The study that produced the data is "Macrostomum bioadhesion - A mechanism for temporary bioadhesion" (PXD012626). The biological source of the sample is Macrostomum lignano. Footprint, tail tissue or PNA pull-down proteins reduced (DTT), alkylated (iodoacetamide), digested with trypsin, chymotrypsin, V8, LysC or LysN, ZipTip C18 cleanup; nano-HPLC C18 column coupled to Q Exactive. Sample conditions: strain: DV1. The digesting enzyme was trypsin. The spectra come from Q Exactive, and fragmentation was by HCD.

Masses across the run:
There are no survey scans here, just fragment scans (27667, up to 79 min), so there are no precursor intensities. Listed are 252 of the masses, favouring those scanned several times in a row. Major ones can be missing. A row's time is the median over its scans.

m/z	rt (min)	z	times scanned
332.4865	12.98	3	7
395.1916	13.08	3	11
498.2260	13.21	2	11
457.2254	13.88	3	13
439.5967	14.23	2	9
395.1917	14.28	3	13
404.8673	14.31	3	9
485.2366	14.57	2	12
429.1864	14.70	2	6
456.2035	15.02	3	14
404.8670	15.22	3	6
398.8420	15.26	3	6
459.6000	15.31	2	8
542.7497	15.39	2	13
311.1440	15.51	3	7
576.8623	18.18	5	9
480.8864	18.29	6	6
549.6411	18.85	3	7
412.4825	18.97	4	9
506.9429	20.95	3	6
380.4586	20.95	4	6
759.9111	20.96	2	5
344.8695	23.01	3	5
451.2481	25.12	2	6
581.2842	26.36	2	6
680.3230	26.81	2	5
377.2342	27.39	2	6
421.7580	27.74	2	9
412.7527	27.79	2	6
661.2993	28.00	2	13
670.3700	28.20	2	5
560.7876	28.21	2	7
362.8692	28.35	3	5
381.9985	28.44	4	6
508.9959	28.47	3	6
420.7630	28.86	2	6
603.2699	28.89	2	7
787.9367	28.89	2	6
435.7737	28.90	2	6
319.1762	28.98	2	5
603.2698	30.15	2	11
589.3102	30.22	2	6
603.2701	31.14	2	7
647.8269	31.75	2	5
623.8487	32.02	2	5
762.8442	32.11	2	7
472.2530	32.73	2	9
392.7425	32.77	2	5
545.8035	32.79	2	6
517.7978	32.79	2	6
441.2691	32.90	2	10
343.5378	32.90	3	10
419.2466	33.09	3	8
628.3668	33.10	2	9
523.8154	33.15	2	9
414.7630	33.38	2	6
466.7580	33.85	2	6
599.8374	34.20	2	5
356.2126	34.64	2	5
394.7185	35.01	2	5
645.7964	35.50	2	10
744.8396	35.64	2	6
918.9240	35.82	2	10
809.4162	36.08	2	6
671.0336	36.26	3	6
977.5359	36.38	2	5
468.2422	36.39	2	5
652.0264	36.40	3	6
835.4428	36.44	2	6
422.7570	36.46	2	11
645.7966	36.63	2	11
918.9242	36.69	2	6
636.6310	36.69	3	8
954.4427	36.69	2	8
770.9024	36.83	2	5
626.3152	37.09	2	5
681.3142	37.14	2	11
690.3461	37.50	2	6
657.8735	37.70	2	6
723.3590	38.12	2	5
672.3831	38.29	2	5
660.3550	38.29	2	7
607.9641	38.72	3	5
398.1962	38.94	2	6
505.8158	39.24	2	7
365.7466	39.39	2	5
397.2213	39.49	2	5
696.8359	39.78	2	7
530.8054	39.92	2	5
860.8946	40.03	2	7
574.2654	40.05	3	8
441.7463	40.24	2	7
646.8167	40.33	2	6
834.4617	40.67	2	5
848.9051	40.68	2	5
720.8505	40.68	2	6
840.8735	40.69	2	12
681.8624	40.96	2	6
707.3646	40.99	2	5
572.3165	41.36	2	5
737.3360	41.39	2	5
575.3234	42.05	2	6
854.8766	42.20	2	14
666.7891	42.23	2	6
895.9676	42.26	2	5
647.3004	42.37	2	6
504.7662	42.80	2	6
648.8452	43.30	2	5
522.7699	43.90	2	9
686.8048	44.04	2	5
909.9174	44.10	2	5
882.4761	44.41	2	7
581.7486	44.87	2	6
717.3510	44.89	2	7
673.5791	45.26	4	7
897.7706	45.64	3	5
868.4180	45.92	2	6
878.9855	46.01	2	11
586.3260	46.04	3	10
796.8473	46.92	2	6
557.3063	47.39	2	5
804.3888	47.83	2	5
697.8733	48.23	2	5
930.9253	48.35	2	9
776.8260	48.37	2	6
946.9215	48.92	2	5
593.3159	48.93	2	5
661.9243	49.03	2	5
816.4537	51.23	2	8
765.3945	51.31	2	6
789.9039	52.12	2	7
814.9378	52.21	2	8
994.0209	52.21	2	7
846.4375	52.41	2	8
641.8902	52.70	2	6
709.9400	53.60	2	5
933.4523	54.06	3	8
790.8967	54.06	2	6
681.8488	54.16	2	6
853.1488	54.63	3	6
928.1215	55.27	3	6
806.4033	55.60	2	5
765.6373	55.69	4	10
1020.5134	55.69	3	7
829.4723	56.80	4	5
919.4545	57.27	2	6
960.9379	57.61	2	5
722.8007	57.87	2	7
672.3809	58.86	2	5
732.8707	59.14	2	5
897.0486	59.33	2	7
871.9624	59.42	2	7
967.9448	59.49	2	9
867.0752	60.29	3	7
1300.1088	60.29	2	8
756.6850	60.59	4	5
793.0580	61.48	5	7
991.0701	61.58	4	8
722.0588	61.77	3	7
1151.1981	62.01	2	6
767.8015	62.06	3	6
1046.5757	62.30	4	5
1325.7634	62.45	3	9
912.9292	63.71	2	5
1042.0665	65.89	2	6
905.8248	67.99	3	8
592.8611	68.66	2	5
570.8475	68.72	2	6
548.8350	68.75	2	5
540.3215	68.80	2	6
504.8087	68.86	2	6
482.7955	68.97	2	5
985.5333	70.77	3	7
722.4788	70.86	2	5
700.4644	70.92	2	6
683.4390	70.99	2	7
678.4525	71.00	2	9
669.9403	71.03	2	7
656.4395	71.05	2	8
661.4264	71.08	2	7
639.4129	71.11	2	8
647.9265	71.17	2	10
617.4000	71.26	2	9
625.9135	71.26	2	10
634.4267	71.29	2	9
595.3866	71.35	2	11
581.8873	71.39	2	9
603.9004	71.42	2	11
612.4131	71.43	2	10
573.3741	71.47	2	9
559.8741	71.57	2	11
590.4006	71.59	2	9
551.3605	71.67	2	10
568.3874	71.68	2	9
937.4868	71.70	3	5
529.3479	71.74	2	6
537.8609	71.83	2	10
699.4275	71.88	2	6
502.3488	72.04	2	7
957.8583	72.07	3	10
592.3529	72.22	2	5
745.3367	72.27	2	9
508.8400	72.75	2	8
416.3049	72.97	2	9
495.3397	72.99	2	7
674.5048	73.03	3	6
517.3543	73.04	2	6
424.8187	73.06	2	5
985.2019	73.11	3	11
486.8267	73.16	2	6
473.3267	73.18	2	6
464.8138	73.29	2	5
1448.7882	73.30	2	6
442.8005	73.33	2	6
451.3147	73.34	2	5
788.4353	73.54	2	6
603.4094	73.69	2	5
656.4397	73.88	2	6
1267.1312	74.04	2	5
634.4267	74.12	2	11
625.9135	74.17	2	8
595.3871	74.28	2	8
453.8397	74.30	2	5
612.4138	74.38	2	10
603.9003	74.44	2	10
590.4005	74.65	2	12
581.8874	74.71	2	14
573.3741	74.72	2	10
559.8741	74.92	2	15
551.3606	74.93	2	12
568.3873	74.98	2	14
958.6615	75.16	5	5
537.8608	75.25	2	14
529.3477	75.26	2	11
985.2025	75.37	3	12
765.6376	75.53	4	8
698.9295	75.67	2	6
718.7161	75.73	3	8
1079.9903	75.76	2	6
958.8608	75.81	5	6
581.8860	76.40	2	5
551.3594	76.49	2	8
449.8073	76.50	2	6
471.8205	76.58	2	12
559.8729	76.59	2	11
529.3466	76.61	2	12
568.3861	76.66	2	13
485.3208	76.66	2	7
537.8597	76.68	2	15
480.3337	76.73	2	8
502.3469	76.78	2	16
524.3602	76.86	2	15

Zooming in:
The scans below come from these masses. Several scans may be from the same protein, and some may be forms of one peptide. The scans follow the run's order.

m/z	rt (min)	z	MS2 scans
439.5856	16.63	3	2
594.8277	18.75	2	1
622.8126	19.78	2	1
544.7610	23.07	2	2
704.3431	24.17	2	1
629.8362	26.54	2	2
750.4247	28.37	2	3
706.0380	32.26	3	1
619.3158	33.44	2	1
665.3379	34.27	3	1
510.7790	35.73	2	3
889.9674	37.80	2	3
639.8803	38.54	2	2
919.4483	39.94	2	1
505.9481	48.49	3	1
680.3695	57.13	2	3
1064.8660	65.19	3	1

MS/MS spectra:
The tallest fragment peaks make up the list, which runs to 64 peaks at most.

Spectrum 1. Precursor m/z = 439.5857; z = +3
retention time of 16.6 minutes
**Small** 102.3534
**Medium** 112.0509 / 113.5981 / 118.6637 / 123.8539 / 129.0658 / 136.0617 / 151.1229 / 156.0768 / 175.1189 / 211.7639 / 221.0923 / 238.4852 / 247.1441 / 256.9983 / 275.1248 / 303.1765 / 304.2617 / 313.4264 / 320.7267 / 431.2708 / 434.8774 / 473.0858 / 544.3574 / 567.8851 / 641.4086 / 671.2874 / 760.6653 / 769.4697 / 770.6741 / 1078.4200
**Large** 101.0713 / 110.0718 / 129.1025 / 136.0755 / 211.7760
Call: KYGAQQPLKGAR, 99%
Fragment annotation: [(136.0755, "imm. Y"), (101.0713, "imm. Q"), (641.4086, "y6"), (303.1765, "y3"), (175.1189, "y1"), (544.3574, "y5"), (431.2708, "y4"), (769.4697, "y7")]

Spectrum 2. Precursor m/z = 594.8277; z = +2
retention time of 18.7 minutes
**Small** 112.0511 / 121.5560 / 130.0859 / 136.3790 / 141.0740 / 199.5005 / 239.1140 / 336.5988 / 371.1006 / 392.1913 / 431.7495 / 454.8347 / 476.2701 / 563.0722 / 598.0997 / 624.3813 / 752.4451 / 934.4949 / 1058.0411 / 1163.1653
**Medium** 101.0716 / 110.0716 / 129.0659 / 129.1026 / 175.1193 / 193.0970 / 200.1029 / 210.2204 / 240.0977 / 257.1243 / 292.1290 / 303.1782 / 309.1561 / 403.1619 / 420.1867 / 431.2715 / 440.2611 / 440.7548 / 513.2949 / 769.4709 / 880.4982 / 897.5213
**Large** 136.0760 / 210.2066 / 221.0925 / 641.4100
Compared with scan 1, the neutral mass is about 128.09 Da lighter. Recurring here: scan 1's y1, y3, y4, y6 and y7.
Call: YGAQQPLKGAR, 99%
Fragment annotation: [(641.4100, "y6"), (221.0925, "b2"), (136.0760, "imm. Y"), (101.0716, "imm. Q"), (303.1782, "y3"), (175.1193, "y1"), (769.4709, "y7"), (200.1029, "internal AQ"), (257.1243, "internal QQ"), (420.1867, "b4"), (513.2949, "y10++"), (292.1290, "b3"), (431.2715, "y4"), (129.0659, "internal GA"), (440.7548, "y8-NH3++"), (897.5213, "y8"), (193.0970, "a2"), (880.4982, "y8-NH3"), (403.1619, "b4-NH3"), (752.4451, "y7-NH3"), (624.3813, "y6-NH3"), (392.1913, "a4"), (476.2701, "y9-NH3++")]

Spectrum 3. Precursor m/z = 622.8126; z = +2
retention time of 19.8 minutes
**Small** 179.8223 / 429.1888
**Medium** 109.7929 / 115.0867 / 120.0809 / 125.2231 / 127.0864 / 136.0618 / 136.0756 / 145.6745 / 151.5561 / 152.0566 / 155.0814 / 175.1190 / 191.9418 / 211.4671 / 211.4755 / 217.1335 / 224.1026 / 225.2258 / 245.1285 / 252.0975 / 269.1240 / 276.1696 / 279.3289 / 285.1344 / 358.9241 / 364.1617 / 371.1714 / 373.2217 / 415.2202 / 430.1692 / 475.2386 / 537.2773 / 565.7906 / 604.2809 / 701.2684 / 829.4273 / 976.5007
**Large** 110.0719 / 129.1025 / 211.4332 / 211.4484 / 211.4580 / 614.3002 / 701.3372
Call: NGPFKPEHYR, 99%
Fragment annotation: [(701.3372, "y5"), (110.0719, "imm. H"), (614.3002, "precursor-NH3++"), (269.1240, "b3"), (217.1335, "internal PF-CO"), (175.1190, "y1"), (475.2386, "y3"), (829.4273, "y6"), (252.0975, "b3-NH3"), (120.0809, "imm. F"), (537.2773, "y8++"), (245.1285, "internal PF"), (127.0864, "internal GP-CO"), (136.0756, "imm. Y"), (565.7906, "y9++"), (364.1617, "internal PEH"), (415.2202, "y6++"), (976.5007, "y7"), (155.0814, "internal GP"), (276.1696, "internal FK"), (430.1692, "internal EHY"), (604.2809, "y4"), (373.2217, "internal PFK")]

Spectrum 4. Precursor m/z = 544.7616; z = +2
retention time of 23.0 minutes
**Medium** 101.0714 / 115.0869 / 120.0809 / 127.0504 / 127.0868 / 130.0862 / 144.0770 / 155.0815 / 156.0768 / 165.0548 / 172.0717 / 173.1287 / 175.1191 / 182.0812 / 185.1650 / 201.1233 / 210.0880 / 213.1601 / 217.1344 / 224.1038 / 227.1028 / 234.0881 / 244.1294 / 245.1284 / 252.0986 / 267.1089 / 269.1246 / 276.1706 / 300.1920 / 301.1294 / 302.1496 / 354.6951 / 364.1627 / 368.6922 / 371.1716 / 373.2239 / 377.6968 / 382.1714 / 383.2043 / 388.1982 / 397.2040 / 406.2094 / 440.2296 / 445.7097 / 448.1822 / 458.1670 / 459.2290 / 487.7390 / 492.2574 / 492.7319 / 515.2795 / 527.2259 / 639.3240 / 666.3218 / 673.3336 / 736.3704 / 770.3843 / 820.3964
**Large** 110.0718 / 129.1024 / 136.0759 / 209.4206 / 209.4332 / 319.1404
Compared with scan 3, the neutral mass is about 156.10 Da lighter. The peaks in common include that scan's b3. Shifted by that mass, divided by the ion's charge: that scan's y3 to 319.1404 (y2 here), y4 to 448.1822 (y3 here), y6 to 673.3336 (y5 here), y7 to 820.3964 (y6 here), y8++ to 459.2290 (y7++ here).
Call: NGPFKPEHY, 99%
Fragment annotation: [(110.0718, "imm. H"), (319.1404, "y2"), (136.0759, "imm. Y"), (673.3336, "y5"), (364.1627, "internal PEH"), (459.2290, "y7++"), (172.0717, "b2"), (252.0986, "b3-NH3"), (144.0770, "a2"), (487.7390, "y8++"), (120.0809, "imm. F"), (820.3964, "y6"), (269.1246, "b3"), (301.1294, "y2-H2O"), (770.3843, "b7"), (302.1496, "internal GPF"), (527.2259, "y4-H2O"), (182.0812, "y1"), (373.2239, "internal PFK"), (492.2574, "internal KPEH"), (448.1822, "y3"), (445.7097, "b8-NH3++")]

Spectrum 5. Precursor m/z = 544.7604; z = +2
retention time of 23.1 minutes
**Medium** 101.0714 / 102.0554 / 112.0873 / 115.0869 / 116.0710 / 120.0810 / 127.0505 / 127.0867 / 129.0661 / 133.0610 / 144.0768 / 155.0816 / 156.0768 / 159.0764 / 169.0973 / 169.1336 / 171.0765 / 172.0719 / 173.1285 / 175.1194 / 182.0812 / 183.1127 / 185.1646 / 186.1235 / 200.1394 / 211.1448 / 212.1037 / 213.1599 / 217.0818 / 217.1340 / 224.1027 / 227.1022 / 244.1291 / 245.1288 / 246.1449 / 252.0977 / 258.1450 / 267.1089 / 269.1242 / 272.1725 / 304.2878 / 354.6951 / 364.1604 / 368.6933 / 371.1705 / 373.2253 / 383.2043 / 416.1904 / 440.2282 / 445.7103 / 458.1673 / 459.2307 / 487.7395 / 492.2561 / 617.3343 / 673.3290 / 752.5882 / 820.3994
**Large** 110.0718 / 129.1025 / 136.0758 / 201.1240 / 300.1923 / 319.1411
The same precursor as scan 4 and at about the same time. Recurring here: scan 4's b2, b3, y1, y2, y5, y6, y7++ and y8++.
Call: NGPFKPEHY, 99%
Fragment annotation: [(110.0718, "imm. H"), (319.1411, "y2"), (136.0758, "imm. Y"), (459.2307, "y7++"), (364.1604, "internal PEH"), (120.0810, "imm. F"), (487.7395, "y8++"), (144.0768, "a2"), (172.0719, "b2"), (102.0554, "imm. E"), (252.0977, "b3-NH3"), (820.3994, "y6"), (269.1242, "b3"), (673.3290, "y5"), (492.2561, "internal KPEH"), (182.0812, "y1"), (445.7103, "b8-NH3++"), (416.1904, "b4"), (373.2253, "internal PFK")]

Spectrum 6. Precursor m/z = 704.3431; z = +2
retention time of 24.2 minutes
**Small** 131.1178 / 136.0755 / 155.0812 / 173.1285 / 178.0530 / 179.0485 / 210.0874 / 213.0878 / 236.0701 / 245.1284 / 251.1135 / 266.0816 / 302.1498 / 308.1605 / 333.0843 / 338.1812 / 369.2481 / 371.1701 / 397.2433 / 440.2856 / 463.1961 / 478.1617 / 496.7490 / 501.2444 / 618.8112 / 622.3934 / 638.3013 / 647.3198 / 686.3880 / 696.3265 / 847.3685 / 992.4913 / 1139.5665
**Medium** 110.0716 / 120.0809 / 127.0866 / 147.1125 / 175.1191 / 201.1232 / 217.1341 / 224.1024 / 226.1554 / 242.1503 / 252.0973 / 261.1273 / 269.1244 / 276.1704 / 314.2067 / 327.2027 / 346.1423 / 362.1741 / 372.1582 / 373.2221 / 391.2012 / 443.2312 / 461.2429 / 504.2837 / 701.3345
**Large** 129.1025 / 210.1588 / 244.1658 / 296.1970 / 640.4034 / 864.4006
Relative to scan 3, the neutral mass is about 163.06 Da heavier. Recurring here: scan 3's b3. Moved by the same mass, divided by the ion's charge: that scan's y1 to 338.1812 (y2 here), y3 to 638.3013 (y4 here), y5 to 864.4006 (y6 here), y6 to 992.4913 (y7 here), y6++ to 496.7490 (y7++ here).
Call: NGPFKPEHYRY, 99%
Fragment annotation: [(864.4006, "y6"), (269.1244, "b3"), (110.0716, "imm. H"), (252.0973, "b3-NH3"), (120.0809, "imm. F"), (136.0755, "imm. Y"), (847.3685, "y6-NH3"), (496.7490, "y7++"), (251.1135, "b3-H2O"), (647.3198, "y10++"), (638.3013, "y4"), (992.4913, "y7"), (501.2444, "y3"), (338.1812, "y2"), (618.8112, "y9++"), (1139.5665, "y8")]

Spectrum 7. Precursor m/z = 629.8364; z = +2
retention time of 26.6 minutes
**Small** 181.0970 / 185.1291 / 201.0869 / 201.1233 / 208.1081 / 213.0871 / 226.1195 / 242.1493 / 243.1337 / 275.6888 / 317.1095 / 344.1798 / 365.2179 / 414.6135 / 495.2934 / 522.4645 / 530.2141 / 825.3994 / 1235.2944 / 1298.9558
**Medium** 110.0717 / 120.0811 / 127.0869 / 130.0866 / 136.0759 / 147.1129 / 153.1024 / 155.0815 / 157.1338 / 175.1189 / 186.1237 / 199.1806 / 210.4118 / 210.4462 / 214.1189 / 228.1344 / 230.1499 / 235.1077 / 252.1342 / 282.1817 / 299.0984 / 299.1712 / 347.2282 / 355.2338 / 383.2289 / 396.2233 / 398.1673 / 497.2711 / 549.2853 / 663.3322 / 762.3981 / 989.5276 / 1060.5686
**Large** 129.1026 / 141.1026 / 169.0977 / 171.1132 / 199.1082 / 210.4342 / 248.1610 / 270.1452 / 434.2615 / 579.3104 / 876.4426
Call: TPAINVNDSVTK, 99%
Fragment annotation: [(270.1452, "b3"), (171.1132, "a2"), (199.1082, "b2"), (169.0977, "internal PA"), (129.1026, "y1-H2O"), (248.1610, "y2"), (876.4426, "y8"), (141.1026, "internal PA-CO"), (579.3104, "y11++"), (434.2615, "y4"), (147.1129, "y1"), (157.1338, "internal AI-CO"), (663.3322, "y6"), (252.1342, "b3-H2O"), (1060.5686, "y10"), (355.2338, "a4"), (989.5276, "y9"), (130.0866, "y1-NH3"), (282.1817, "internal PAI"), (230.1499, "y2-H2O"), (762.3981, "y7"), (396.2233, "internal PAIN"), (214.1189, "internal NV"), (299.1712, "internal AIN"), (186.1237, "internal NV-CO"), (228.1344, "internal IN"), (383.2289, "b4"), (299.0984, "internal NDS-H2O"), (549.2853, "y5"), (497.2711, "b5"), (347.2282, "y3"), (185.1291, "internal AI"), (317.1095, "internal NDS"), (201.1233, "internal VT"), (242.1493, "a3"), (181.0970, "b2-H2O"), (495.2934, "internal PAINV"), (365.2179, "b4-H2O")]

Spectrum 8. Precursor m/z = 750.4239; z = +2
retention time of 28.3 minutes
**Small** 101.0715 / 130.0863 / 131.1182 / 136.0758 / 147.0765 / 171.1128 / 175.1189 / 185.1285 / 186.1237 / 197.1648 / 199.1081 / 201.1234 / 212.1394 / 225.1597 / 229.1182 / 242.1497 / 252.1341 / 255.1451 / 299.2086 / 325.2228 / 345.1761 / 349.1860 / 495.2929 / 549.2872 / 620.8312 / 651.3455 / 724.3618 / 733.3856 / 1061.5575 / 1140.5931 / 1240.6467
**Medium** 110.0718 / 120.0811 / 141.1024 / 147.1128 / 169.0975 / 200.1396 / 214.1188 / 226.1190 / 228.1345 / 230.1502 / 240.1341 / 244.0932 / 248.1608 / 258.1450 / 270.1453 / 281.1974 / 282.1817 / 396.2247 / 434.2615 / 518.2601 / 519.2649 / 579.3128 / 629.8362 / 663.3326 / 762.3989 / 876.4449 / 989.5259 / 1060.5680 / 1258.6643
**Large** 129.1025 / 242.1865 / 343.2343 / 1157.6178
Compared with scan 7, this peptide measures about 241.17 Da heavier. Recurring here: scan 7's y4, y5, y6, y7, y8, y9, y10 and y11++.
Call: LKTPAINVNDSVTK, 99%
Fragment annotation: [(129.1025, "y1-H2O"), (242.1865, "b2"), (1157.6178, "y11"), (343.2343, "b3"), (876.4449, "y8"), (579.3128, "y11++"), (169.0975, "internal PA"), (248.1608, "y2"), (228.1345, "internal IN"), (1258.6643, "y12"), (663.3326, "y6"), (989.5259, "y9"), (230.1502, "y2-H2O"), (629.8362, "y12++"), (434.2615, "y4"), (214.1188, "internal NV"), (147.1128, "y1"), (1060.5680, "y10"), (141.1024, "internal PA-CO"), (270.1453, "internal TPA"), (396.2247, "internal PAIN"), (282.1817, "internal PAI"), (762.3989, "y7"), (200.1396, "internal IN-CO"), (325.2228, "b3-H2O"), (252.1341, "internal TPA-H2O"), (495.2929, "internal PAINV"), (171.1128, "internal TP-CO"), (130.0863, "y1-NH3"), (199.1081, "internal TP"), (225.1597, "b2-NH3"), (549.2872, "y5"), (620.8312, "y12-H2O++"), (185.1285, "internal AI"), (1240.6467, "y12-H2O"), (1140.5931, "y11-NH3"), (201.1234, "internal VT"), (186.1237, "internal NV-CO")]

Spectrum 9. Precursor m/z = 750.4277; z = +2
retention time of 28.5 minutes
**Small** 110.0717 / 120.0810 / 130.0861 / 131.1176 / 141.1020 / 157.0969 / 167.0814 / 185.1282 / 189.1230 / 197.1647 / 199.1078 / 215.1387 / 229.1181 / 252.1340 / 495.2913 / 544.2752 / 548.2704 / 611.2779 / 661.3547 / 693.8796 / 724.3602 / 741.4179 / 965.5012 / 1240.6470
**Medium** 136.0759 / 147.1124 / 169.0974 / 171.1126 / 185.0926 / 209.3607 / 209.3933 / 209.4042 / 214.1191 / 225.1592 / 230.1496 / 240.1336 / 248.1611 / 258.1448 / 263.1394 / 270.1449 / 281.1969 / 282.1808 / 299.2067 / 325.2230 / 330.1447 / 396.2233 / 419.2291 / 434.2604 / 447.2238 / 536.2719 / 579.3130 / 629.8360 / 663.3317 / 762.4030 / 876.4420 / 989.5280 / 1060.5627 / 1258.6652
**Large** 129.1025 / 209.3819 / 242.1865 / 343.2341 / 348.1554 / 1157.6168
Same precursor as scan 8 and at about the same time. Shared peaks include scan 8's y7, y8, y9, y10, y11, y11++, y12 and y12++.
Call: LKTPAINVNDSVTK, 99%
Fragment annotation: [(129.1025, "y1-H2O"), (242.1865, "b2"), (1157.6168, "y11"), (343.2341, "b3"), (876.4420, "y8"), (579.3130, "y11++"), (1258.6652, "y12"), (248.1611, "y2"), (989.5280, "y9"), (663.3317, "y6"), (270.1449, "internal TPA"), (434.2604, "y4"), (1060.5627, "y10"), (762.4030, "y7"), (629.8360, "y12++"), (325.2230, "b3-H2O"), (230.1496, "y2-H2O"), (396.2233, "internal PAIN"), (282.1808, "internal PAI"), (147.1124, "y1"), (225.1592, "b2-NH3"), (1240.6470, "y12-H2O"), (495.2913, "internal PAINV"), (741.4179, "precursor-H2O++"), (693.8796, "y13++"), (252.1340, "internal TPA-H2O"), (130.0861, "y1-NH3")]

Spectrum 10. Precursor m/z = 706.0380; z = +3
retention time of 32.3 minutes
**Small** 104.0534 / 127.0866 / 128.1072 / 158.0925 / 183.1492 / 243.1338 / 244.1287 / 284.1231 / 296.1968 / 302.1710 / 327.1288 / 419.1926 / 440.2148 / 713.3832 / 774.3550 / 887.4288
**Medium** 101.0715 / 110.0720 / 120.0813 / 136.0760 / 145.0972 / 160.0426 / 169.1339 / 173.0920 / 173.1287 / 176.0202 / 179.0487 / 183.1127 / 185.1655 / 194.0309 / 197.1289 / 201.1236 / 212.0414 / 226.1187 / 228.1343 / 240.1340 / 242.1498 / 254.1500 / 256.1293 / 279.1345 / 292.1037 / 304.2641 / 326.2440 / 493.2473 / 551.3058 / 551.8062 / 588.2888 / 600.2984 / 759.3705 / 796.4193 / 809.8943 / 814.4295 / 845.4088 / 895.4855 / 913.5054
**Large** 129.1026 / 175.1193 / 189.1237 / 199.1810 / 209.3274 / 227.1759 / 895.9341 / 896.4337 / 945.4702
Call: IIVTATGC(+57.02)SGIIRGEHFER, 99%
Fragment annotation: [(199.1810, "a2"), (227.1759, "b2"), (175.1193, "y1"), (896.4337, "y16++ isotope"), (945.4702, "y17++"), (895.9341, "y16++"), (120.0813, "imm. F"), (809.8943, "y14++"), (845.4088, "y15++"), (110.0720, "imm. H"), (759.3705, "y13++"), (201.1236, "internal VT"), (173.1287, "internal VT-CO"), (588.2888, "y4"), (183.1127, "internal VT-H2O"), (326.2440, "b3"), (226.1187, "y3++"), (173.0920, "internal TA"), (145.0972, "internal TA-CO"), (774.3550, "y6"), (887.4288, "y16-NH3++"), (158.0925, "y1-NH3")]

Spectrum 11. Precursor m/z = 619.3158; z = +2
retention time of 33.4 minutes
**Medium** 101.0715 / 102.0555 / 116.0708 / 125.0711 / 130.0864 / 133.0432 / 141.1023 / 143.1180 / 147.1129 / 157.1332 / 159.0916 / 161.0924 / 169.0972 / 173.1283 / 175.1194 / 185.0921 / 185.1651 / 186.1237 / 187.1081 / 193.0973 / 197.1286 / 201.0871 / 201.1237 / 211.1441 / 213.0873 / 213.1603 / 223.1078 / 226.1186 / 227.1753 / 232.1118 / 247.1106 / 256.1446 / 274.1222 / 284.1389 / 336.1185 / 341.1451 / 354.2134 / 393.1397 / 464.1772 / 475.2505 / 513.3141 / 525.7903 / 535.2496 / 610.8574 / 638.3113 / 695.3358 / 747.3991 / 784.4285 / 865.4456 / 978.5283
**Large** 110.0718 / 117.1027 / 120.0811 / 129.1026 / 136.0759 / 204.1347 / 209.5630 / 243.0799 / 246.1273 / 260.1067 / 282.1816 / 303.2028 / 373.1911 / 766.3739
Call: VC(+57.02)LVAGYGDVGK, 99%
Fragment annotation: [(260.1067, "b2"), (373.1911, "b3"), (136.0759, "imm. Y"), (129.1026, "y1-H2O"), (766.3739, "y8"), (303.2028, "y3"), (204.1347, "y2"), (695.3358, "y7"), (865.4456, "y9"), (978.5283, "y10"), (232.1118, "a2"), (147.1129, "y1"), (133.0432, "imm. C(cam)"), (475.2505, "y5"), (638.3113, "y6"), (186.1237, "y2-H2O"), (393.1397, "internal GYGD"), (130.0864, "y1-NH3"), (187.1081, "y2-NH3"), (336.1185, "internal YGD")]

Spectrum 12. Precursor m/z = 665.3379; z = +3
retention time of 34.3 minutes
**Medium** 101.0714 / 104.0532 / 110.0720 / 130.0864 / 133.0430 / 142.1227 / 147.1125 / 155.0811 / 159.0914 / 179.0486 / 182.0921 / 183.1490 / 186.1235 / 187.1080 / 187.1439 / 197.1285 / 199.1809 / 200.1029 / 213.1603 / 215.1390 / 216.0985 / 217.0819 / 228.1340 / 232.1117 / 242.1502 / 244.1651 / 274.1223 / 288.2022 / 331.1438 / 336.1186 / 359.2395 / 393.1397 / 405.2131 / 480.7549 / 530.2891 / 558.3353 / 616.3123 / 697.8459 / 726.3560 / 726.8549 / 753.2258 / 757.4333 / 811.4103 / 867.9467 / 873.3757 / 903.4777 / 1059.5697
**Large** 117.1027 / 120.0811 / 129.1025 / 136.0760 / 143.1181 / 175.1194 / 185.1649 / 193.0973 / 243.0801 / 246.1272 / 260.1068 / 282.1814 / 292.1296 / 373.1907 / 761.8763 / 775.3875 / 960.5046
Relative to scan 11, the neutral mass is about 756.37 Da heavier. The peaks in common include that scan's b2 and b3. Shifted by that mass: that scan's y1 to 903.4777 (y8 here), y2 to 960.5046 (y9 here), y3 to 1059.5697 (y10 here).
Call: VC(+57.02)LVAGYGDVGKGC(+57.02)AQALR, 99%
Fragment annotation: [(260.1068, "b2"), (136.0760, "imm. Y"), (373.1907, "b3"), (175.1194, "y1"), (292.1296, "internal AGY"), (775.3875, "y7"), (246.1272, "internal C(+57.02)L-CO"), (761.8763, "y15++"), (960.5046, "y9"), (185.1649, "internal LV-CO"), (274.1223, "internal C(+57.02)L"), (232.1117, "a2"), (811.4103, "y16++"), (213.1603, "internal LV"), (133.0430, "imm. C(cam)"), (359.2395, "y3"), (530.2891, "y10++"), (186.1235, "internal GK"), (867.9467, "y17++"), (101.0714, "imm. Q"), (697.8459, "y13++"), (336.1186, "internal YGD"), (726.8549, "y14++ isotope"), (726.3560, "y14++"), (616.3123, "y12++"), (200.1029, "internal AQ"), (228.1340, "internal VAG"), (288.2022, "y2"), (1059.5697, "y10"), (558.3353, "y5"), (393.1397, "internal GYGD"), (480.7549, "y9++"), (903.4777, "y8")]

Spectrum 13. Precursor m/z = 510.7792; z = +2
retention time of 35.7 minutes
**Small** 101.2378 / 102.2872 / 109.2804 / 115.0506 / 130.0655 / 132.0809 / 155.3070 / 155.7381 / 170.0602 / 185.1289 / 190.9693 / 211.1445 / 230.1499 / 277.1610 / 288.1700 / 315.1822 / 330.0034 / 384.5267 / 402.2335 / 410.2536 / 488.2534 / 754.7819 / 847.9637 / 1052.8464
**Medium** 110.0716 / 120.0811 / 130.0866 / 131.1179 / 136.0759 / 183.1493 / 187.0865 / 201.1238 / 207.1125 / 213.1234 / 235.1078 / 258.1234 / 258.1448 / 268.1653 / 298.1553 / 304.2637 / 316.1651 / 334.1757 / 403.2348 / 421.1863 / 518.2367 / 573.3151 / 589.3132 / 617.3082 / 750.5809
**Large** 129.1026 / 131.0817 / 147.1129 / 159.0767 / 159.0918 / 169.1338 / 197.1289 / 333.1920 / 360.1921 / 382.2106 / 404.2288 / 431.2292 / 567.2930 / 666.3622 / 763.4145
Call: TGVPVYAWK, 99%
Fragment annotation: [(169.1338, "internal VP-CO"), (159.0767, "b2"), (763.4145, "y6"), (360.1921, "internal PVY"), (197.1289, "internal VP"), (431.2292, "internal PVYA"), (333.1920, "y2"), (567.2930, "y4"), (159.0918, "imm. W"), (404.2288, "y3"), (131.0817, "a2"), (382.2106, "y6++"), (129.1026, "y1-H2O"), (666.3622, "y5"), (147.1129, "y1"), (136.0759, "imm. Y"), (130.0866, "y1-NH3"), (258.1448, "b3"), (258.1234, "internal AW"), (617.3082, "internal PVYAW"), (334.1757, "internal VYA"), (316.1651, "y2-NH3"), (235.1078, "internal YA"), (421.1863, "internal YAW"), (207.1125, "internal YA-CO"), (315.1822, "y2-H2O"), (230.1499, "a3")]

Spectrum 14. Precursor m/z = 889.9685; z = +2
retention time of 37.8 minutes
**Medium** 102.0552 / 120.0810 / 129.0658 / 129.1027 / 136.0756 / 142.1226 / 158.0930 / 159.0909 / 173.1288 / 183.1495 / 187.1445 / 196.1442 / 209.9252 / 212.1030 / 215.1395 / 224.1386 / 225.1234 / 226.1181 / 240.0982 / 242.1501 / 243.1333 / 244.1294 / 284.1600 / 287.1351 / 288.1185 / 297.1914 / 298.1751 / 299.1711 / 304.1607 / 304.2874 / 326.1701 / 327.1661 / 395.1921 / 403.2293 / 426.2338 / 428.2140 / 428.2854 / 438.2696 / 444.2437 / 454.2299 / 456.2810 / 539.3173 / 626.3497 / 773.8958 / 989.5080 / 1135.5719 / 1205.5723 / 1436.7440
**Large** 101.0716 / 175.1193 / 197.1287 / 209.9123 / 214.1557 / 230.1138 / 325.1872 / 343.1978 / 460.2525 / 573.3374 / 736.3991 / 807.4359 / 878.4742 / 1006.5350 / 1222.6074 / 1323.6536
Call: LTQLTSEQAAYLGVER, 99%
Fragment annotation: [(325.1872, "b3-H2O"), (101.0716, "imm. Q"), (343.1978, "b3"), (197.1287, "b2-H2O"), (1323.6536, "y12"), (1222.6074, "y11"), (230.1138, "internal TQ"), (175.1193, "y1"), (460.2525, "y4"), (878.4742, "y8"), (736.3991, "y6"), (1006.5350, "y9"), (807.4359, "y7"), (573.3374, "y5"), (214.1557, "internal QL-CO"), (215.1395, "b2"), (1135.5719, "y10"), (242.1501, "internal QL"), (1436.7440, "y13"), (187.1445, "a2"), (773.8958, "y14-H2O++"), (326.1701, "b3-NH3"), (304.1607, "y2"), (456.2810, "b4"), (136.0756, "imm. Y"), (428.2854, "a4"), (444.2437, "internal TQLT"), (212.1030, "internal TQ-H2O"), (438.2696, "b4-H2O"), (287.1351, "y2-NH3"), (989.5080, "y9-NH3"), (158.0930, "y1-NH3"), (403.2293, "y3"), (1205.5723, "y11-NH3"), (539.3173, "b5-H2O"), (102.0552, "imm. E"), (626.3497, "b6-H2O")]

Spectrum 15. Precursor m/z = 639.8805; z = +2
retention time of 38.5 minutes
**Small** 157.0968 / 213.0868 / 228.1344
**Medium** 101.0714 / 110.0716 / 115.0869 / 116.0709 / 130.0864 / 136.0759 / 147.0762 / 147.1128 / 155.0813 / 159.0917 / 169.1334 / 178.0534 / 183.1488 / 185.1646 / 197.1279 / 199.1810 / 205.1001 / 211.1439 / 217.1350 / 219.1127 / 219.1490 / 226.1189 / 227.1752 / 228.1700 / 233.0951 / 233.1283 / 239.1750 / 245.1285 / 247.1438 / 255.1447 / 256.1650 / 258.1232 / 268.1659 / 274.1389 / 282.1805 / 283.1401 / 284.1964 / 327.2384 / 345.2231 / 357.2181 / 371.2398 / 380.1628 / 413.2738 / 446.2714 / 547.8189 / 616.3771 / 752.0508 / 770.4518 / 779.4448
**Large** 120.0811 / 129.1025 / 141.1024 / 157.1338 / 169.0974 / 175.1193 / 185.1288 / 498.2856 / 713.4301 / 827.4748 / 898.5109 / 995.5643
Call: ALVPAGGPGLTGLR, 99%
Fragment annotation: [(185.1288, "b2"), (157.1338, "a2"), (995.5643, "y11"), (498.2856, "y11++"), (141.1024, "internal PA-CO"), (827.4748, "y9"), (169.0974, "internal PA"), (898.5109, "y10"), (713.4301, "y7"), (175.1193, "y1"), (226.1189, "internal PAG"), (283.1401, "internal PAGG"), (770.4518, "y8"), (446.2714, "y4"), (169.1334, "internal VP-CO"), (357.2181, "y7++"), (345.2231, "y3"), (197.1279, "internal VP"), (284.1964, "b3"), (155.0813, "internal GP"), (616.3771, "y6"), (268.1659, "internal VPA"), (547.8189, "y12++")]

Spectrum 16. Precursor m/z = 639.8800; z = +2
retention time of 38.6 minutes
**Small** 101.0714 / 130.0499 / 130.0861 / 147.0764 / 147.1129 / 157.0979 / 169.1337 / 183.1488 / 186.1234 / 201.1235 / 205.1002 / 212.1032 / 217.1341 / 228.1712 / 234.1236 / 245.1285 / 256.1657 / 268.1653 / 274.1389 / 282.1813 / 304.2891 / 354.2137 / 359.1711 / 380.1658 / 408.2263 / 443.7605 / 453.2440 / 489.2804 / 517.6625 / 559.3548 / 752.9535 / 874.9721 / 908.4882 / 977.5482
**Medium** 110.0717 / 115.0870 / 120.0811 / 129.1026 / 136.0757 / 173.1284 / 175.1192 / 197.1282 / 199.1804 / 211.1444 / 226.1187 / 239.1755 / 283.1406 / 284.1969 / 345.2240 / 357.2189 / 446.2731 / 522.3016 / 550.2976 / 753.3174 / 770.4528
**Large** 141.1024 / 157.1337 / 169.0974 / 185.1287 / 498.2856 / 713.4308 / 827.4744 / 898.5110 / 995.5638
The same precursor as scan 15 and at about the same time. Recurring here: scan 15's y4, y7, y7++, y8, y9, y10, y11 and y11++.
Call: ALVPAGGPGLTGLR, 99%
Fragment annotation: [(157.1337, "a2"), (185.1287, "b2"), (995.5638, "y11"), (498.2856, "y11++"), (827.4744, "y9"), (141.1024, "internal PA-CO"), (898.5110, "y10"), (169.0974, "internal PA"), (713.4308, "y7"), (226.1187, "internal PAG"), (283.1406, "internal PAGG"), (175.1192, "y1"), (770.4528, "y8"), (446.2731, "y4"), (357.2189, "y7++"), (284.1969, "b3"), (197.1282, "internal VP"), (345.2240, "y3"), (489.2804, "y11-H2O++"), (212.1032, "internal GGP"), (169.1337, "internal VP-CO"), (268.1653, "internal VPA"), (559.3548, "y5"), (977.5482, "y11-H2O")]

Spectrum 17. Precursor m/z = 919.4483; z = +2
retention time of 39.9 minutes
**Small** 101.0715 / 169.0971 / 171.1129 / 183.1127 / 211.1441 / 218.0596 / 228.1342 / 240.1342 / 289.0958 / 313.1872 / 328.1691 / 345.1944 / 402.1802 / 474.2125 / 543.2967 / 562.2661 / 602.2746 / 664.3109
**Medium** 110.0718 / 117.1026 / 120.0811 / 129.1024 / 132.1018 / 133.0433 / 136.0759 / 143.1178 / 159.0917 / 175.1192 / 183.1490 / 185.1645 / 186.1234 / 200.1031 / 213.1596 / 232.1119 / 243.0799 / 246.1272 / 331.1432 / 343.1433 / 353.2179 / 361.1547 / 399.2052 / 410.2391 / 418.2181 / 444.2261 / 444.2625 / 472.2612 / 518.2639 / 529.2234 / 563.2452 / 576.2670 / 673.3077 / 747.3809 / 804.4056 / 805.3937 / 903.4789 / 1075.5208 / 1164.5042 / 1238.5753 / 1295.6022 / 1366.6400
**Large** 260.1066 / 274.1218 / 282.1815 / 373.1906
Against scan 12, this peptide measures about 156.11 Da lighter. Recurring here: that scan's b2 and b3. Shifted by that mass: scan 12's y8 to 747.3809 (y7 here), y9 to 804.4056 (y8 here), y10 to 903.4789 (y9 here).
Call: VC(+57.02)LVAGYGDVGKGC(+57.02)AQAL, 99%
Fragment annotation: [(373.1906, "b3"), (260.1066, "b2"), (274.1218, "internal C(+57.02)L"), (246.1272, "internal C(+57.02)L-CO"), (444.2261, "internal C(+57.02)LVA"), (804.4056, "y8"), (136.0759, "imm. Y"), (133.0433, "imm. C(cam)"), (232.1119, "a2"), (1295.6022, "y13"), (472.2612, "b4"), (903.4789, "y9"), (1366.6400, "y14"), (1075.5208, "y11"), (186.1234, "internal GK"), (132.1018, "y1"), (200.1031, "internal AQ"), (185.1645, "internal LV-CO"), (143.1178, "internal VA-CO"), (444.2625, "a4"), (213.1596, "internal LV"), (747.3809, "y7"), (1238.5753, "y12"), (345.1944, "a3"), (289.0958, "internal GC(+57.02)A"), (228.1342, "internal VAG"), (101.0715, "imm. Q"), (171.1129, "internal VA"), (218.0596, "internal GC(+57.02)"), (543.2967, "b5"), (562.2661, "y5"), (313.1872, "y3-H2O")]

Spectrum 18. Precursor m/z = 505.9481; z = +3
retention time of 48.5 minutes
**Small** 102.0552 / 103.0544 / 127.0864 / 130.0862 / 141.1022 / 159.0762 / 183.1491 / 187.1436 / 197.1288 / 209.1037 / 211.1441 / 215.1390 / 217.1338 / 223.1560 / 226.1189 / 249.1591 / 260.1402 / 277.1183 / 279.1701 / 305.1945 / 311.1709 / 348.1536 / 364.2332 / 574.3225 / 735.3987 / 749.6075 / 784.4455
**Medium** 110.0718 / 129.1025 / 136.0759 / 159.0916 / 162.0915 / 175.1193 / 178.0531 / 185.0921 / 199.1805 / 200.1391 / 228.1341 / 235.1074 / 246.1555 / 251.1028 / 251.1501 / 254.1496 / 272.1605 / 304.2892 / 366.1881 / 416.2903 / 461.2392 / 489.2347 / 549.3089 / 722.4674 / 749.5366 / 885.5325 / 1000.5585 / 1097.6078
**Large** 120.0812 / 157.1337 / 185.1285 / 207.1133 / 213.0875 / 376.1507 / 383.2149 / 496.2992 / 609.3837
Call: LASFPDYLLLHAR, 99%
Fragment annotation: [(120.0812, "imm. F"), (207.1133, "internal SF-CO"), (157.1337, "a2"), (213.0875, "internal PD"), (609.3837, "y5"), (496.2992, "y4"), (185.1285, "b2"), (376.1507, "internal PDY"), (383.2149, "y3"), (175.1193, "y1"), (722.4674, "y6"), (136.0759, "imm. Y"), (110.0718, "imm. H"), (885.5325, "y7"), (185.0921, "internal PD-CO"), (1097.6078, "y9"), (1000.5585, "y8"), (549.3089, "y9++"), (246.1555, "y2"), (254.1496, "b3-H2O"), (272.1605, "b3"), (489.2347, "internal PDYL"), (235.1074, "internal SF"), (366.1881, "y3-NH3"), (251.1501, "internal LH"), (159.0762, "internal AS"), (364.2332, "internal LLH"), (209.1037, "internal HA"), (223.1560, "internal LH-CO"), (305.1945, "y5++")]

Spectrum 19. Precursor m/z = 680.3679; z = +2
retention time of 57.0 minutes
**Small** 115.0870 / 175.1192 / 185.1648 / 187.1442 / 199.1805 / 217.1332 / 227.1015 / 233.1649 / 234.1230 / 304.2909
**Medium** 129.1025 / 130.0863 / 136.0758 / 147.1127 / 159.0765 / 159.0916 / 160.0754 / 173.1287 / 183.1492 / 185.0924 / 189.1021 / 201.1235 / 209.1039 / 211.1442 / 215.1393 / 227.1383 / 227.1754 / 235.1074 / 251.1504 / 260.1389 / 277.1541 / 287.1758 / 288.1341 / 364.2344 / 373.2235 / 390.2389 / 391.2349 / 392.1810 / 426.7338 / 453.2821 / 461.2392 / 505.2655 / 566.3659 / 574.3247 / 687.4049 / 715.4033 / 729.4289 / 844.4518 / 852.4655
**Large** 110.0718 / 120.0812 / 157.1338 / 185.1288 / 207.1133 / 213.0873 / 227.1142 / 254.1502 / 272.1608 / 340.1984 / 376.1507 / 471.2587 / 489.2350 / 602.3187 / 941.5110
Compared with scan 18, the neutral mass is about 156.10 Da lighter. The peaks in common include scan 18's b2 and b3. Shifted by that mass: that scan's y3 to 227.1142 (y2 here), y4 to 340.1984 (y3 here), y5 to 453.2821 (y4 here), y6 to 566.3659 (y5 here), y7 to 729.4289 (y6 here).
Call: LASFPDYLLLHA, 99%
Fragment annotation: [(185.1288, "b2"), (157.1338, "a2"), (120.0812, "imm. F"), (227.1142, "y2"), (254.1502, "b3-H2O"), (207.1133, "internal SF-CO"), (272.1608, "b3"), (110.0718, "imm. H"), (376.1507, "internal PDY"), (213.0873, "internal PD"), (602.3187, "internal PDYLL"), (489.2350, "internal PDYL"), (340.1984, "y3"), (941.5110, "y8"), (471.2587, "y8++"), (136.0758, "imm. Y"), (453.2821, "y4"), (715.4033, "internal PDYLLL"), (251.1504, "internal LH"), (209.1039, "y2-H2O"), (159.0765, "internal AS"), (729.4289, "y6"), (185.0924, "internal PD-CO"), (364.2344, "internal LLH"), (235.1074, "internal SF"), (392.1810, "internal DYL"), (566.3659, "y5"), (277.1541, "internal YL"), (390.2389, "internal YLL"), (844.4518, "y7"), (227.1754, "internal LL"), (505.2655, "internal DYLL"), (199.1805, "internal LL-CO")]

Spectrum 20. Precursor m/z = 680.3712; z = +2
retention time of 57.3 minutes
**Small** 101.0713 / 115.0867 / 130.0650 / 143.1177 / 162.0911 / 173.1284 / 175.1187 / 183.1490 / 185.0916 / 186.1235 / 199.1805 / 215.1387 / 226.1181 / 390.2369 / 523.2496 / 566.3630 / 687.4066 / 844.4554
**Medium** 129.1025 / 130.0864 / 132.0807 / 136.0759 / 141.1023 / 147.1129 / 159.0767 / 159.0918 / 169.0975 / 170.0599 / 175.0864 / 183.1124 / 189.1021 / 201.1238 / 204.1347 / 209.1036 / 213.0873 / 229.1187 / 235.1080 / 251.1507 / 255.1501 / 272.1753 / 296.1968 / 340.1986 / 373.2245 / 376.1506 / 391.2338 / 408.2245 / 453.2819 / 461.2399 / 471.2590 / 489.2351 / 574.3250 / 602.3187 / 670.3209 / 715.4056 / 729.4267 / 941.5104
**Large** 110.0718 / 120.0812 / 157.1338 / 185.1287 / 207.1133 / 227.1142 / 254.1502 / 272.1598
The same precursor as scan 19 and at about the same time. The peaks in common include scan 19's y2, y3, y4, y5, y6, y7, y8 and y8++.
Call: LASFPDYLLLHA, 99%
Fragment annotation: [(120.0812, "imm. F"), (207.1133, "internal SF-CO"), (227.1142, "y2"), (110.0718, "imm. H"), (157.1338, "a2"), (185.1287, "b2"), (254.1502, "b3-H2O"), (272.1598, "b3"), (136.0759, "imm. Y"), (213.0873, "internal PD"), (376.1506, "internal PDY"), (340.1986, "y3"), (471.2590, "y8++"), (489.2351, "internal PDYL"), (602.3187, "internal PDYLL"), (235.1080, "internal SF"), (941.5104, "y8"), (209.1036, "y2-H2O"), (251.1507, "internal LH"), (715.4056, "internal PDYLLL"), (453.2819, "y4"), (159.0767, "internal AS"), (729.4267, "y6"), (390.2369, "internal YLL"), (566.3630, "y5"), (185.0916, "internal PD-CO"), (844.4554, "y7")]

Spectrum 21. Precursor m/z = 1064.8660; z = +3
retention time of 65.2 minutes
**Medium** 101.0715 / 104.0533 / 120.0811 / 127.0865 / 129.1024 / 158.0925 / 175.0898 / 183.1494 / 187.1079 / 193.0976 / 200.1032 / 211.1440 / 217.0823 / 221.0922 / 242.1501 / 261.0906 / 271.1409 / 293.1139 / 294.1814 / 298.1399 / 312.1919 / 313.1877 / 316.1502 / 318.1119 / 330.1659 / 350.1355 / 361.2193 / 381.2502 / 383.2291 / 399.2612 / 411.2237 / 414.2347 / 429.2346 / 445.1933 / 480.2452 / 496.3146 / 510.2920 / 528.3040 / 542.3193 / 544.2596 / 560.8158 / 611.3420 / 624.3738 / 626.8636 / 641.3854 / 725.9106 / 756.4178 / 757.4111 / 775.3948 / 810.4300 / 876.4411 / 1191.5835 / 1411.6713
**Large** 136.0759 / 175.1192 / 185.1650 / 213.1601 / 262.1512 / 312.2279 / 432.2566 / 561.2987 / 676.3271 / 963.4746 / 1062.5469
Call: VIVSEIDPITALQAAMEGYEVSTVDEAVSR, 99%
Fragment annotation: [(213.1601, "b2"), (185.1650, "a2"), (262.1512, "y2"), (963.4746, "y9"), (561.2987, "y5"), (136.0759, "imm. Y"), (676.3271, "y6"), (312.2279, "b3"), (175.1192, "y1"), (432.2566, "y4"), (1062.5469, "y10"), (510.2920, "b5-H2O"), (876.4411, "y8"), (298.1399, "internal VSE-H2O"), (528.3040, "b5"), (429.2346, "internal IVSE"), (775.3948, "y7"), (242.1501, "internal LQ"), (193.0976, "internal GY-CO"), (361.2193, "y3"), (183.1494, "internal PI-CO"), (217.0823, "internal SE"), (261.0906, "internal ME"), (318.1119, "internal MEG"), (756.4178, "b7"), (1191.5835, "y11"), (316.1502, "internal VSE"), (641.3854, "b6"), (200.1032, "internal QA"), (293.1139, "internal YE"), (312.1919, "internal PIT"), (294.1814, "internal PIT-H2O"), (187.1079, "internal VS"), (445.1933, "internal SEID"), (383.2291, "internal PITA"), (101.0715, "imm. Q"), (1411.6713, "y13"), (624.3738, "internal PITALQ"), (104.0533, "imm. M"), (271.1409, "internal QAA"), (350.1355, "internal EGY"), (330.1659, "internal SEI"), (399.2612, "b4"), (496.3146, "internal PITAL"), (313.1877, "internal ALQ"), (381.2502, "b4-H2O"), (414.2347, "internal TALQ"), (158.0925, "y1-NH3"), (221.0922, "internal GY"), (211.1440, "internal PI")]

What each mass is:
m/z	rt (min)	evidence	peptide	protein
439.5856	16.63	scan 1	KYGAQQPLKGAR	Adenosylhomocysteinase (A0A267DL78)
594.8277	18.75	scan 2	YGAQQPLKGAR	Adenosylhomocysteinase (A0A267DL78)
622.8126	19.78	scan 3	NGPFKPEHYR	Adenosylhomocysteinase (A0A267DL78)
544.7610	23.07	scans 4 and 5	NGPFKPEHY	Adenosylhomocysteinase (A0A267DL78)
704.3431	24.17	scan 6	NGPFKPEHYRY	Adenosylhomocysteinase (A0A267DL78)
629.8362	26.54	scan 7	TPAINVNDSVTK	Adenosylhomocysteinase (A0A267DL78)
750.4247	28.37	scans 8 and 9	LKTPAINVNDSVTK	Adenosylhomocysteinase (A0A267DL78)
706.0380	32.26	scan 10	IIVTATGC(+57.02)SGIIRGEHFER	Adenosylhomocysteinase (A0A267DL78)
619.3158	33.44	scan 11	VC(+57.02)LVAGYGDVGK	Adenosylhomocysteinase (A0A267DL78)
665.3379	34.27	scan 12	VC(+57.02)LVAGYGDVGKGC(+57.02)AQALR	Adenosylhomocysteinase (A0A267DL78)
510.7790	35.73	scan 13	TGVPVYAWK	Adenosylhomocysteinase (A0A267DL78)
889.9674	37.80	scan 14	LTQLTSEQAAYLGVER	Adenosylhomocysteinase (A0A267DL78)
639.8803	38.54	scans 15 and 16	ALVPAGGPGLTGLR	Ubiquitin carboxyl-terminal hydrolase (A0A267GB86)
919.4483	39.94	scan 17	VC(+57.02)LVAGYGDVGKGC(+57.02)AQAL	Adenosylhomocysteinase (A0A267DL78)
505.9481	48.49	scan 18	LASFPDYLLLHAR	Ubiquitin carboxyl-terminal hydrolase (A0A267GB86)
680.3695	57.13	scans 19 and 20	LASFPDYLLLHA	Ubiquitin carboxyl-terminal hydrolase (A0A267GB86)
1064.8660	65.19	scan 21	VIVSEIDPITALQAAMEGYEVSTVDEAVSR	Adenosylhomocysteinase (A0A267DL78)

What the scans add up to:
- Scans 1, 2, 3, 4, 5, 6, 7, 8, 9, 10, 11, 12, 13, 14, 17 and 21: 14 peptides of Adenosylhomocysteinase (BOX15_Mlig007282g1, A0A267DL78). These scans cover residues 37-48, 94-102, 173-186, 215-233, 239-268, 271-289 and 403-429 of its 429 residues.
- Scans 15, 16, 18, 19 and 20: 3 peptides of Ubiquitin carboxyl-terminal hydrolase (BOX15_Mlig008614g1, A0A267GB86). These scans cover residues 310-323 and 540-552 of its 802 residues.